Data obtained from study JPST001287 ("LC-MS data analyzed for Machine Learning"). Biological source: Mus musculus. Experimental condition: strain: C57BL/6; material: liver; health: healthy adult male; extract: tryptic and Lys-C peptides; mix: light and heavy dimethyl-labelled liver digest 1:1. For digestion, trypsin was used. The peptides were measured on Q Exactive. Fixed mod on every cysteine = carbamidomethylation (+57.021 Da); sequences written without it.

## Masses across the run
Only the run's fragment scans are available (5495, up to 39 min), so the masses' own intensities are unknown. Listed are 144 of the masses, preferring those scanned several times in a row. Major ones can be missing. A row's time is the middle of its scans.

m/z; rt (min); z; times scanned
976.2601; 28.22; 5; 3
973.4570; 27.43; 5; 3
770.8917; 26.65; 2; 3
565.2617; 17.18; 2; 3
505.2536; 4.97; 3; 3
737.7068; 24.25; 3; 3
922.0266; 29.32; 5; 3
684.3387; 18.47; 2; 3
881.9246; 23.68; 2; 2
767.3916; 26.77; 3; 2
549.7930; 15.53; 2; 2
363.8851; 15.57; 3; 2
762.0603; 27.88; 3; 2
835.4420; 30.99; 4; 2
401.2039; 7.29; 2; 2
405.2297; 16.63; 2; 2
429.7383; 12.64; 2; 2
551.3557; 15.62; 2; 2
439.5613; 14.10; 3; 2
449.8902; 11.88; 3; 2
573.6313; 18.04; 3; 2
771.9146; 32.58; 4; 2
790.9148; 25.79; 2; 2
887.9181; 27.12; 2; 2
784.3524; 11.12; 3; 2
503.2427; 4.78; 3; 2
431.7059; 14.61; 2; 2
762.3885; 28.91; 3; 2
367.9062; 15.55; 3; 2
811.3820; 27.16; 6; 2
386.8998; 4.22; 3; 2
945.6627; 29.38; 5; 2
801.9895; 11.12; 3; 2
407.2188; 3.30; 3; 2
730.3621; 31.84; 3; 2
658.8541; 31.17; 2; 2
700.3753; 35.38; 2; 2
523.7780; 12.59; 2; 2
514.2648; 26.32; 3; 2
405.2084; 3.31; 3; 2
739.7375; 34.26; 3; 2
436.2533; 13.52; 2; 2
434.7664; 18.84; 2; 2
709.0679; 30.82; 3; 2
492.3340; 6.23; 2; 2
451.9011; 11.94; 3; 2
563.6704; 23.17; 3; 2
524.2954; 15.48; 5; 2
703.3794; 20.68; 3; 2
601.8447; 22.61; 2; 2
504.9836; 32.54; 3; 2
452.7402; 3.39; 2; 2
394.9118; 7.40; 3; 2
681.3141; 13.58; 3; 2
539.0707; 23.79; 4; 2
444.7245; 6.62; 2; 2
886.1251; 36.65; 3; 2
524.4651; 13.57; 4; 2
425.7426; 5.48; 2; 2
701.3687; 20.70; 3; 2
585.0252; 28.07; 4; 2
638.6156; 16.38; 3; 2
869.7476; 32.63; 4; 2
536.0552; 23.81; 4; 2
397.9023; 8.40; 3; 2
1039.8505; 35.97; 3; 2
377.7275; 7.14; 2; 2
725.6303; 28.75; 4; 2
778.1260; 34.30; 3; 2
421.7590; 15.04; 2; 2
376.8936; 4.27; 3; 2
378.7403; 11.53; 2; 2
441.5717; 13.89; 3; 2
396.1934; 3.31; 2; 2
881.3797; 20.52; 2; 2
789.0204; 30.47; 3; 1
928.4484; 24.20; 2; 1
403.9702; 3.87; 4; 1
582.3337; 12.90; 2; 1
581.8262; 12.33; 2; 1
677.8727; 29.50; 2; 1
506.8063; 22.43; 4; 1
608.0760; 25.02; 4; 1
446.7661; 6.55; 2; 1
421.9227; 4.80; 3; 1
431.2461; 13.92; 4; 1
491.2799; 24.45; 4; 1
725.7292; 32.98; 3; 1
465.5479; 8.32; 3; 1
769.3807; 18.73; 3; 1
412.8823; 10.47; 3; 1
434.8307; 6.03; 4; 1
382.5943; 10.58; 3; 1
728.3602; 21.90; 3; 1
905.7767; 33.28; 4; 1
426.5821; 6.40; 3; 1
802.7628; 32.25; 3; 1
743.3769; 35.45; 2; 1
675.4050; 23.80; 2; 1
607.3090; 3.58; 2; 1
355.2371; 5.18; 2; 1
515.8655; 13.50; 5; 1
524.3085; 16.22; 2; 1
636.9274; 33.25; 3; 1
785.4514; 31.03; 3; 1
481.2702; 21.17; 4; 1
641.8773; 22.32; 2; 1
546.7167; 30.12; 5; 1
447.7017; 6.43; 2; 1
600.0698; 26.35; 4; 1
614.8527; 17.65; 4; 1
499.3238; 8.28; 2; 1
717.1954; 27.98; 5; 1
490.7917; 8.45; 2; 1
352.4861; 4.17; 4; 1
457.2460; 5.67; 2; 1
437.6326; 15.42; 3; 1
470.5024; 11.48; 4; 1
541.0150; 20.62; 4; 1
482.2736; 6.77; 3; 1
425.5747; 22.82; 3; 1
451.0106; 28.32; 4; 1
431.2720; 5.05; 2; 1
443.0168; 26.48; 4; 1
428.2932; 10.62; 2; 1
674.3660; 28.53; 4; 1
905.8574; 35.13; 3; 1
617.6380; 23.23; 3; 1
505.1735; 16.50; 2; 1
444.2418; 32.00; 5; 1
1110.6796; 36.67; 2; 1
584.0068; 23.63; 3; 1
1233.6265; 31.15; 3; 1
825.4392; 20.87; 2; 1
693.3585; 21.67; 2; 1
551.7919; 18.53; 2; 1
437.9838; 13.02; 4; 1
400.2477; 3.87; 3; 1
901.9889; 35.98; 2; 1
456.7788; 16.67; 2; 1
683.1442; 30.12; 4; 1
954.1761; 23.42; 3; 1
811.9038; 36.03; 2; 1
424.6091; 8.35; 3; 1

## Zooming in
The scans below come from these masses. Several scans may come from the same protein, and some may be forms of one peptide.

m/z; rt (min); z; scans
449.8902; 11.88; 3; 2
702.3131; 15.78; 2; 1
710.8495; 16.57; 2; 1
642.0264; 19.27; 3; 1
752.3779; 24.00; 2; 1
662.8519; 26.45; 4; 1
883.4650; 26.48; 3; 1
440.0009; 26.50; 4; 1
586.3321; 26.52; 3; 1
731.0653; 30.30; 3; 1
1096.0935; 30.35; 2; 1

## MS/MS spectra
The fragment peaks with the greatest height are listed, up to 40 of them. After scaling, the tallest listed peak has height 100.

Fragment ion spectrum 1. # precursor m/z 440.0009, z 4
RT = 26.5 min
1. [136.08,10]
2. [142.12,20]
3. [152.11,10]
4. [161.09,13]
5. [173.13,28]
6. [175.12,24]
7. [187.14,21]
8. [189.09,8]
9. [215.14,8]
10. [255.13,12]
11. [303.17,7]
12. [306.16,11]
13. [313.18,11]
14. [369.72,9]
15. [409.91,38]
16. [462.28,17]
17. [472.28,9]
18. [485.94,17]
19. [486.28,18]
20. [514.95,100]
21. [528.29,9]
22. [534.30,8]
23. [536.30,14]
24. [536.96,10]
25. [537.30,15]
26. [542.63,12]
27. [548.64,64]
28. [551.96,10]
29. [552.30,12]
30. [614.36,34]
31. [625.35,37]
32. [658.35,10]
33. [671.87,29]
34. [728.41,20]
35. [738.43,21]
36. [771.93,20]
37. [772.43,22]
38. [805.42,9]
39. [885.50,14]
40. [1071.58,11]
Likeliest peptide: LTSIDK[+28.0313]WFLYK[+28.0313]MR
Confidence: 0.90
Competing matches: none
From: Carbamoyl-phosphate synthase [ammonia], mitochondrial (Cps1, Q8C196)
Identified fragments:
- 175.12: y1
- 306.16: y2
- 462.28: y3
- 625.35: y4
- 313.18: y4++
- 738.43: y5
- 369.72: y5++
- 885.50: y6
- 1071.58: y7
- 536.30: y7++
- 614.36: y8++
- 409.91: y8+++
- 671.87: y9++
- 728.41: y10++
- 485.94: y10+++
- 771.93: y11++
- 514.95: y11+++
- 548.64: y12+++
- 215.14: b2
- 528.29: b12+++
- 187.14: a2
- 161.09: int TS-CO
- 189.09: int TS
- 472.28: int SIDK[+28.0313]
- 136.08: imm. Y
- 486.28: y10+++ M+1
- 772.43: y11++ M+1

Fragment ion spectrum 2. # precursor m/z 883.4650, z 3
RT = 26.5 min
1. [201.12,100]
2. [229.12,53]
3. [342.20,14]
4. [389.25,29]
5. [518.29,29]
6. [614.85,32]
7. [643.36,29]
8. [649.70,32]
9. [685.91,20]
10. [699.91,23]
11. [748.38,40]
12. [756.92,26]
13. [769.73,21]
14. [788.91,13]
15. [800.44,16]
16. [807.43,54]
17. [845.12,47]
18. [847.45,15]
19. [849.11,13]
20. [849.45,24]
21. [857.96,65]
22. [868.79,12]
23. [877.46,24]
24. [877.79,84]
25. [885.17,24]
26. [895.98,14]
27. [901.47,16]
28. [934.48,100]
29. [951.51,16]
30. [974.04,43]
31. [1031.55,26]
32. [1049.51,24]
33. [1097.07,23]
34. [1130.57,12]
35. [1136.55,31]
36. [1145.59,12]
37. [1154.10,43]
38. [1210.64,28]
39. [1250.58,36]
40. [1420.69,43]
Likeliest peptide: DILNMDK[+28.0313]TLK[+28.0313]GLNSDSVTEETLR
Confidence: 0.90
Competing matches: none
From: Carbamoyl-phosphate synthase [ammonia], mitochondrial (Cps1, Q8C196)
Identified fragments:
- 389.25: y3
- 518.29: y4
- 748.38: y6
- 847.45: y7
- 934.48: y8
- 1049.51: y9
- 1136.55: y10
- 1250.58: y11
- 1420.69: y13
- 788.91: y14++
- 895.98: y16++
- 974.04: y17++
- 1031.55: y18++
- 1097.07: y19++
- 1154.10: y20++
- 769.73: y20+++
- 1210.64: y21++
- 807.43: y21+++
- 845.12: y22+++
- 229.12: b2
- 342.20: b3
- 614.85: b10++
- 643.36: b11++
- 699.91: b12++
- 756.92: b13++
- 800.44: b14++
- 857.96: b15++
- 901.47: b16++
- 1130.57: b20++
- 1145.59: y20-NH3++
- 849.45: b15-NH3++
- 201.12: a2
- 877.46: prec-H2O+++
- 877.79: prec-NH3+++

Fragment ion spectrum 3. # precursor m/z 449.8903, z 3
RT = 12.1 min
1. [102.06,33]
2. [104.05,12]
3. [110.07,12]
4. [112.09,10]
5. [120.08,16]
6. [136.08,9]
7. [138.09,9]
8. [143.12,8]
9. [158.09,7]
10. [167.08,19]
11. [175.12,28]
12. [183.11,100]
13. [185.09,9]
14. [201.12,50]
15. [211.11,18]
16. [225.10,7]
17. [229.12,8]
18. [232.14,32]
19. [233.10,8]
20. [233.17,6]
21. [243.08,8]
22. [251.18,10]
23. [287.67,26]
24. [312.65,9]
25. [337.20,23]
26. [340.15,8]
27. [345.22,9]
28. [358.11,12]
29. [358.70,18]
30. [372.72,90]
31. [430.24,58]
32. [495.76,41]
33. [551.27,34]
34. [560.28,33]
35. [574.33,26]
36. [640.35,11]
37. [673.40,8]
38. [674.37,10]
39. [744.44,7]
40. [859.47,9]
Likeliest peptide: EVEMDAVGK[+28.0313]EGR
Confidence: 0.85
Competing matches: none
From: Carbamoyl-phosphate synthase [ammonia], mitochondrial (Cps1, Q8C196)
Identified fragments:
- 175.12: y1
- 232.14: y2
- 574.33: y5
- 287.67: y5++
- 673.40: y6
- 337.20: y6++
- 744.44: y7
- 372.72: y7++
- 859.47: y8
- 430.24: y8++
- 495.76: y9++
- 560.28: y10++
- 229.12: b2
- 158.09: y1-NH3
- 551.27: y10-H2O++
- 211.11: b2-H2O
- 340.15: b3-H2O
- 102.06: a1
- 201.12: a2
- 104.05: imm. M
- 112.09: imm. R-NH3

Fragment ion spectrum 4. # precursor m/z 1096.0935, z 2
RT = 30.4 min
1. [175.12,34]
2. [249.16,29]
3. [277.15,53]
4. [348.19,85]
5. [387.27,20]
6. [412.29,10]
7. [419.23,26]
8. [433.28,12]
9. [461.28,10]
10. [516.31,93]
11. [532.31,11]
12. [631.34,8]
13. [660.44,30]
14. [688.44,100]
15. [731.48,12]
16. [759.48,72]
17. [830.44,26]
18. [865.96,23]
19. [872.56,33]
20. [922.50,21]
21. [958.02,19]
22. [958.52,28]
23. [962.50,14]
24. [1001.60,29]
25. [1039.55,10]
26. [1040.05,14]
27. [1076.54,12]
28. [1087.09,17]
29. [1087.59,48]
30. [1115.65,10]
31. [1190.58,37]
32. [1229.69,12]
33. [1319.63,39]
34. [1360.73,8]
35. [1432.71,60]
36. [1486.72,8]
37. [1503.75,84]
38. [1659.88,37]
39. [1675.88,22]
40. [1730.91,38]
Likeliest peptide: IYAIAK[+28.0313]ALENNMSLDEIVR
Confidence: 0.90
Competing matches: none
From: Carbamoyl-phosphate synthase [ammonia], mitochondrial (Cps1, Q8C196)
Identified fragments:
- 175.12: y1
- 387.27: y3
- 516.31: y4
- 631.34: y5
- 962.50: y8
- 1076.54: y9
- 1190.58: y10
- 1319.63: y11
- 1432.71: y12
- 1503.75: y13
- 1659.88: y14
- 830.44: y14++
- 1730.91: y15
- 865.96: y15++
- 922.50: y16++
- 958.02: y17++
- 1039.55: y18++
- 277.15: b2
- 348.19: b3
- 461.28: b4
- 532.31: b5
- 688.44: b6
- 759.48: b7
- 872.56: b8
- 1001.60: b9
- 1115.65: b10
- 1229.69: b11
- 1360.73: b12
- 1675.88: b15
- 1486.72: y13-NH3
- 249.16: a2
- 433.28: a4
- 660.44: a6
- 731.48: a7
- 1087.09: prec-H2O++
- 1087.59: prec-NH3++
- 412.29: int AIAK[+28.0313]
- 419.23: int YAIA
- 958.52: y17++ M+1
- 1040.05: y18++ M+1

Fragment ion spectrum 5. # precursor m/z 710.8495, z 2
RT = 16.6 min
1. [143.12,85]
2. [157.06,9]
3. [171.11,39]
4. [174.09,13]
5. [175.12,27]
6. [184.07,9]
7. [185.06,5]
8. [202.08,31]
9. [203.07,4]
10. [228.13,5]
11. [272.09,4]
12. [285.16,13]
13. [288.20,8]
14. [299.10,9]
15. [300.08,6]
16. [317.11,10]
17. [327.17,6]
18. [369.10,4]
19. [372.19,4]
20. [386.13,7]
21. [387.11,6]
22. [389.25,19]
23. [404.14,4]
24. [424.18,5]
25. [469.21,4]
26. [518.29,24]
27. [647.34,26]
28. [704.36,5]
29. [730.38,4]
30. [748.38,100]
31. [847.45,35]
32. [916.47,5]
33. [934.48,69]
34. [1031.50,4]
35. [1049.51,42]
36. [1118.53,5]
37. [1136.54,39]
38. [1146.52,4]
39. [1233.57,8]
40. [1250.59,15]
Compared with scan 2, this peptide measures about 1227.69 Da lighter. The peaks in common include scan 2's y3, y4, y6, y7, y8, y9, y10 and y11.
Likeliest peptide: GLNSDSVTEETLR
Confidence: 0.99
Competing matches: none
From: Carbamoyl-phosphate synthase [ammonia], mitochondrial (Cps1, Q8C196)
Identified fragments:
- 175.12: y1
- 288.20: y2
- 389.25: y3
- 518.29: y4
- 647.34: y5
- 748.38: y6
- 847.45: y7
- 934.48: y8
- 1049.51: y9
- 1136.54: y10
- 1250.59: y11
- 171.11: b2
- 285.16: b3
- 372.19: b4
- 730.38: y6-H2O
- 916.47: y8-H2O
- 1031.50: y9-H2O
- 1118.53: y10-H2O
- 1233.57: y11-NH3
- 469.21: b5-H2O
- 143.12: a2
- 174.09: int NS-CO
- 184.07: int NS-H2O
- 185.06: int SD-H2O
- 202.08: int NS
- 203.07: int SD
- 228.13: int LN
- 299.10: int NSD-H2O
- 317.11: int NSD
- 404.14: int NSDS

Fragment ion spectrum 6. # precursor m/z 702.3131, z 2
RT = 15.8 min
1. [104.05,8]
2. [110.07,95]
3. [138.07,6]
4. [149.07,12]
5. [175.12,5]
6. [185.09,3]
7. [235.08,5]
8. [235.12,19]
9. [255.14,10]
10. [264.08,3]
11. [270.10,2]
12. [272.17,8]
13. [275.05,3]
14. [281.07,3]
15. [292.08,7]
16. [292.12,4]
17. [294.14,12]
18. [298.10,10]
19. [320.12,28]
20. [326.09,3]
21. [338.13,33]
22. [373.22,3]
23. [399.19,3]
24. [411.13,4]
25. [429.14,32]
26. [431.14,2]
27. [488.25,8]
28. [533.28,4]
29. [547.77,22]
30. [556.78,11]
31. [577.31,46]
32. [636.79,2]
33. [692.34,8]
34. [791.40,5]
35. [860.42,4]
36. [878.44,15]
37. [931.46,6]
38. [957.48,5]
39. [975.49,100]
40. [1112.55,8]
Likeliest peptide: MCHPSVDGFTPR
Confidence: 0.99
Competing matches: none
From: Carbamoyl-phosphate synthase [ammonia], mitochondrial (Cps1, Q8C196)
Identified fragments:
- 175.12: y1
- 272.17: y2
- 373.22: y3
- 577.31: y5
- 692.34: y6
- 791.40: y7
- 878.44: y8
- 975.49: y9
- 488.25: y9++
- 1112.55: y10
- 556.78: y10++
- 636.79: y11++
- 292.08: b2
- 429.14: b3
- 255.14: y2-NH3
- 860.42: y8-H2O
- 957.48: y9-H2O
- 547.77: y10-H2O++
- 411.13: b3-H2O
- 264.08: a2
- 185.09: int PS
- 235.12: int HP
- 270.10: int CH-CO
- 298.10: int CH
- 399.19: int PSVD
- 104.05: imm. M
- 110.07: imm. H

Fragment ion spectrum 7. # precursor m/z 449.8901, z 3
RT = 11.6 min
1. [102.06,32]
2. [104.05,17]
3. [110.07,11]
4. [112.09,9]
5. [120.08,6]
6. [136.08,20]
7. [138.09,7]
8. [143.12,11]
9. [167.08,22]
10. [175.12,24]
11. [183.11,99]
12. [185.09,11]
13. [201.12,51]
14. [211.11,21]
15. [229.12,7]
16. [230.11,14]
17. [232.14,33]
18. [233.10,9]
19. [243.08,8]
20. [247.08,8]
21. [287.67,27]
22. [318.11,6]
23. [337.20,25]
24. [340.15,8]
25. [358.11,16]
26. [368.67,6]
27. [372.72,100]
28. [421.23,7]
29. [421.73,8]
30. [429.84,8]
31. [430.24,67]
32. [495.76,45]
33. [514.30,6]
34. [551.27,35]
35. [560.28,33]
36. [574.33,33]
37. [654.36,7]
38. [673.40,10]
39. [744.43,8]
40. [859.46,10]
Same precursor as scan 3. Recurring here: that scan's y6, y6++, y7, y7++, y8, y8++, y9++ and y10++.
Likeliest peptide: EVEMDAVGK[+28.0313]EGR
Confidence: 0.85
Competing matches: none
From: Carbamoyl-phosphate synthase [ammonia], mitochondrial (Cps1, Q8C196)
Identified fragments:
- 175.12: y1
- 232.14: y2
- 574.33: y5
- 287.67: y5++
- 673.40: y6
- 337.20: y6++
- 744.43: y7
- 372.72: y7++
- 859.46: y8
- 430.24: y8++
- 495.76: y9++
- 560.28: y10++
- 229.12: b2
- 421.23: y8-H2O++
- 551.27: y10-H2O++
- 211.11: b2-H2O
- 340.15: b3-H2O
- 102.06: a1
- 201.12: a2
- 247.08: int MD
- 318.11: int MDA
- 104.05: imm. M
- 112.09: imm. R-NH3

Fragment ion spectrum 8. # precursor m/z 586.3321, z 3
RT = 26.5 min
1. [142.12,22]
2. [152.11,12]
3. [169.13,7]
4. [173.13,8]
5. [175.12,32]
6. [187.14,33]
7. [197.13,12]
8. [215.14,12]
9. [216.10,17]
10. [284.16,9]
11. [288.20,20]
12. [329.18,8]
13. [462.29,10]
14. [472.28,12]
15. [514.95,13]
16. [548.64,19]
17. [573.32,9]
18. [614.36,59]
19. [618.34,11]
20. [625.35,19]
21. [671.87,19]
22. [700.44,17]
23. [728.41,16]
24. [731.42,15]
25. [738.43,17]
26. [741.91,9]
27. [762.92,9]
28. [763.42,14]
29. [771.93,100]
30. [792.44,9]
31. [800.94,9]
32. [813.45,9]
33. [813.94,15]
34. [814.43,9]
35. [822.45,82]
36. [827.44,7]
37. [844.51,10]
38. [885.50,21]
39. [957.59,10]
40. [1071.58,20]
The same neutral mass as scan 1, in a different charge state and at about the same time. Shared peaks include that scan's y6, y7, y8++, y9++, y10++, y11++, y11+++ and y12+++.
Likeliest peptide: LTSIDK[+28.0313]WFLYK[+28.0313]MR
Confidence: 0.90
Competing matches: none
From: Carbamoyl-phosphate synthase [ammonia], mitochondrial (Cps1, Q8C196)
Identified fragments:
- 175.12: y1
- 462.29: y3
- 625.35: y4
- 738.43: y5
- 885.50: y6
- 1071.58: y7
- 614.36: y8++
- 671.87: y9++
- 728.41: y10++
- 771.93: y11++
- 514.95: y11+++
- 822.45: y12++
- 548.64: y12+++
- 215.14: b2
- 762.92: y11-H2O++
- 763.42: y11-NH3++
- 813.45: y12-H2O++
- 813.94: y12-NH3++
- 197.13: b2-H2O
- 284.16: b3-H2O
- 187.14: a2
- 472.28: int SIDK[+28.0313]

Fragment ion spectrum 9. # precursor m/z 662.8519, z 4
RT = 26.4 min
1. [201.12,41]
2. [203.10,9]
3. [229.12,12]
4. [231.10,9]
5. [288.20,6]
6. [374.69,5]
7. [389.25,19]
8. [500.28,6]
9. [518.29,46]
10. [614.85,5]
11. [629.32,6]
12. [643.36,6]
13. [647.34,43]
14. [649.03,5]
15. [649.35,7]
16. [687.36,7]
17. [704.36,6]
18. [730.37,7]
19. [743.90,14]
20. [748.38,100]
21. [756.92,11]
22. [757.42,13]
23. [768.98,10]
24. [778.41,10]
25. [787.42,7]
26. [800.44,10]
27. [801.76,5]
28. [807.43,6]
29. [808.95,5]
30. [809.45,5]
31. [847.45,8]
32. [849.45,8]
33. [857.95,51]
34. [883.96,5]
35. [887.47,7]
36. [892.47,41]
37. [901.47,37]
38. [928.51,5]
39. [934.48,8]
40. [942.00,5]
Same neutral mass as scan 2, in a different charge state and at about the same time. Shared peaks include that scan's b15++, b16++, y3, y4, y6, y7, y8 and y21+++.
Likeliest peptide: DILNMDK[+28.0313]TLK[+28.0313]GLNSDSVTEETLR
Confidence: 0.80
Competing matches: none
From: Carbamoyl-phosphate synthase [ammonia], mitochondrial (Cps1, Q8C196), if the peptide is right
Identified fragments:
- 288.20: y2
- 389.25: y3
- 518.29: y4
- 647.34: y5
- 748.38: y6
- 374.69: y6++
- 847.45: y7
- 934.48: y8
- 807.43: y21+++
- 229.12: b2
- 614.85: b10++
- 643.36: b11++
- 756.92: b13++
- 800.44: b14++
- 857.95: b15++
- 901.47: b16++
- 500.28: y4-H2O
- 629.32: y5-H2O
- 730.37: y6-H2O
- 849.45: b15-NH3++
- 892.47: b16-H2O++
- 942.00: b17-H2O++
- 201.12: a2
- 203.10: int TE-CO
- 231.10: int TE
- 757.42: b13++ M+1

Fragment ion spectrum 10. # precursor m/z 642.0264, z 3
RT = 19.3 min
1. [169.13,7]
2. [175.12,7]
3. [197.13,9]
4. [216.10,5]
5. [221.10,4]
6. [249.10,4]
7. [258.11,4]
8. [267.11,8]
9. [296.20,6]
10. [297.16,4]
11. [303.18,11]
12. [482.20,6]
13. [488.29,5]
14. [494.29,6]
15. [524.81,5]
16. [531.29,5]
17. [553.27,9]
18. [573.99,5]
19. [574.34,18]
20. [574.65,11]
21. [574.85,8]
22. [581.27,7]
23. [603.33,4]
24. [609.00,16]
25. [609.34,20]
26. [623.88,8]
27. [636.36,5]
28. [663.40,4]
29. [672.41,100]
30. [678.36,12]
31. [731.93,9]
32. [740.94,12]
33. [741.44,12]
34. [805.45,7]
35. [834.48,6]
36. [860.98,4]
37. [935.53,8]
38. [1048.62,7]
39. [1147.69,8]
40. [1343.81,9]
Likeliest peptide: VSQEHPVVLTK[+28.0313]FVEGAR
Confidence: 0.90
Competing matches: none
From: Carbamoyl-phosphate synthase [ammonia], mitochondrial (Cps1, Q8C196)
Identified fragments:
- 175.12: y1
- 303.18: y3
- 531.29: y5
- 678.36: y6
- 834.48: y7
- 935.53: y8
- 1048.62: y9
- 524.81: y9++
- 1147.69: y10
- 623.88: y11++
- 1343.81: y12
- 672.41: y12++
- 740.94: y13++
- 805.45: y14++
- 609.00: y16+++
- 581.27: b5
- 663.40: y12-H2O++
- 731.93: y13-H2O++
- 860.98: y15-NH3++
- 297.16: b3-H2O
- 553.27: a5
- 636.36: prec-NH3+++
- 169.13: int PV-CO
- 197.13: int PV
- 216.10: int SQ
- 249.10: int EH-H2O
- 258.11: int QE
- 267.11: int EH
- 296.20: int PVV
- 482.20: int SQEH
- 609.34: y16+++ M+1
- 741.44: y13++ M+1

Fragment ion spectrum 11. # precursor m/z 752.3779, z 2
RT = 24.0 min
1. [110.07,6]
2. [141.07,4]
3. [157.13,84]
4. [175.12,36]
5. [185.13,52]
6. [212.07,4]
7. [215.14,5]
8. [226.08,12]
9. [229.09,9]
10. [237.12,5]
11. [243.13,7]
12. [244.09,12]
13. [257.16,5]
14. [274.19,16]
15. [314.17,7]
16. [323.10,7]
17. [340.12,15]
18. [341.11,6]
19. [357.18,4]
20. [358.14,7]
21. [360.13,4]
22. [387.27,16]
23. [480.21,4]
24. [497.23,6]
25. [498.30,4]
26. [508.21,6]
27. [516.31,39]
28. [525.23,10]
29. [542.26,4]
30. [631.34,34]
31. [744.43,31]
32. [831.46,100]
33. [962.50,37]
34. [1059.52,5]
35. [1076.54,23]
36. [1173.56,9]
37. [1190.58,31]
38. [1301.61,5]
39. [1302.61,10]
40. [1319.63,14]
Compared with scan 4, the neutral mass is about 687.43 Da lighter. Shared peaks include scan 4's y1, y3, y4, y5, y8, y9, y10 and y11. Moved by the same mass: scan 4's b8 to 185.13 (b2 here), b9 to 314.17 (b3 here), b11 to 542.26 (b5 here).
Likeliest peptide: ALENNMSLDEIVR
Confidence: 0.99
Competing matches: none
From: Carbamoyl-phosphate synthase [ammonia], mitochondrial (Cps1, Q8C196)
Identified fragments:
- 175.12: y1
- 274.19: y2
- 387.27: y3
- 516.31: y4
- 631.34: y5
- 744.43: y6
- 831.46: y7
- 962.50: y8
- 1076.54: y9
- 1190.58: y10
- 1319.63: y11
- 185.13: b2
- 314.17: b3
- 542.26: b5
- 257.16: y2-NH3
- 498.30: y4-H2O
- 1059.52: y9-NH3
- 1173.56: y10-NH3
- 1301.61: y11-H2O
- 1302.61: y11-NH3
- 525.23: b5-NH3
- 157.13: a2
- 215.14: int LE-CO
- 226.08: int EN-H2O
- 229.09: int NN
- 243.13: int LE
- 244.09: int EN
- 340.12: int ENN-H2O
- 357.18: int LEN
- 358.14: int ENN
- 360.13: int NNM

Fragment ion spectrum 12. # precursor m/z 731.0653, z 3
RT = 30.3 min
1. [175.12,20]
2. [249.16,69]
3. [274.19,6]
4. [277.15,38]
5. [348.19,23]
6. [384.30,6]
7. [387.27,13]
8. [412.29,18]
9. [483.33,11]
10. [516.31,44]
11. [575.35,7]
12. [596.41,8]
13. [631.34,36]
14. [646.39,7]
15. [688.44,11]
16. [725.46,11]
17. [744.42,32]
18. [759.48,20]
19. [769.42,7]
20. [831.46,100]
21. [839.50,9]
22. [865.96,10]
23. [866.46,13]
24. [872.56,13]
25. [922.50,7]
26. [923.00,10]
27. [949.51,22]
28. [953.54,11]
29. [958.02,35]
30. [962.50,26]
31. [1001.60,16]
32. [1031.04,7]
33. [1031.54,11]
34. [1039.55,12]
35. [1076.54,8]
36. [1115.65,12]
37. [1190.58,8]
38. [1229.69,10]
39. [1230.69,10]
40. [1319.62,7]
The same neutral mass as scan 4, at another charge and at about the same time. Shared peaks include scan 4's y8, y9, y10, y11, y15++, y16++, y17++ and y18++.
Likeliest peptide: IYAIAK[+28.0313]ALENNMSLDEIVR
Confidence: 0.85
Competing matches: none
From: Carbamoyl-phosphate synthase [ammonia], mitochondrial (Cps1, Q8C196)
Identified fragments:
- 175.12: y1
- 274.19: y2
- 387.27: y3
- 516.31: y4
- 631.34: y5
- 744.42: y6
- 831.46: y7
- 962.50: y8
- 1076.54: y9
- 1190.58: y10
- 1319.62: y11
- 865.96: y15++
- 922.50: y16++
- 958.02: y17++
- 1039.55: y18++
- 277.15: b2
- 348.19: b3
- 688.44: b6
- 759.48: b7
- 872.56: b8
- 1001.60: b9
- 1115.65: b10
- 1229.69: b11
- 949.51: y17-NH3++
- 1031.04: y18-NH3++
- 249.16: a2
- 412.29: int AIAK[+28.0313]
- 866.46: y15++ M+1
- 923.00: y16++ M+1
- 1031.54: y18-NH3++ M+1
- 1230.69: b11 M+1

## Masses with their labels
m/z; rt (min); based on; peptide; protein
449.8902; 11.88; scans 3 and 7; EVEMDAVGK[+28.0313]EGR; Cps1
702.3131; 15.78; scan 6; MCHPSVDGFTPR; Cps1
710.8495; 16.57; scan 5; GLNSDSVTEETLR; Cps1
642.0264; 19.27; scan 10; VSQEHPVVLTK[+28.0313]FVEGAR; Cps1
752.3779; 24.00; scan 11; ALENNMSLDEIVR; Cps1
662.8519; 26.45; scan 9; DILNMDK[+28.0313]TLK[+28.0313]GLNSDSVTEETLR (uncertain); Cps1, if the peptide is right
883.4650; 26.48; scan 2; DILNMDK[+28.0313]TLK[+28.0313]GLNSDSVTEETLR; Cps1
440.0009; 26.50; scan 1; LTSIDK[+28.0313]WFLYK[+28.0313]MR; Cps1
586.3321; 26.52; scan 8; LTSIDK[+28.0313]WFLYK[+28.0313]MR; Cps1
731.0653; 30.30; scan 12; IYAIAK[+28.0313]ALENNMSLDEIVR; Cps1
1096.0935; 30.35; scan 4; IYAIAK[+28.0313]ALENNMSLDEIVR; Cps1

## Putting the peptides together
- Scans 1, 2, 3, 4, 5, 6, 7, 8, 10, 11 and 12: 8 peptides of Carbamoyl-phosphate synthase [ammonia], mitochondrial (Cps1, Q8C196). These scans cover residues 815-826, 851-905 and 1158-1186 of its 1500 residues. Scan 9 may belong here too.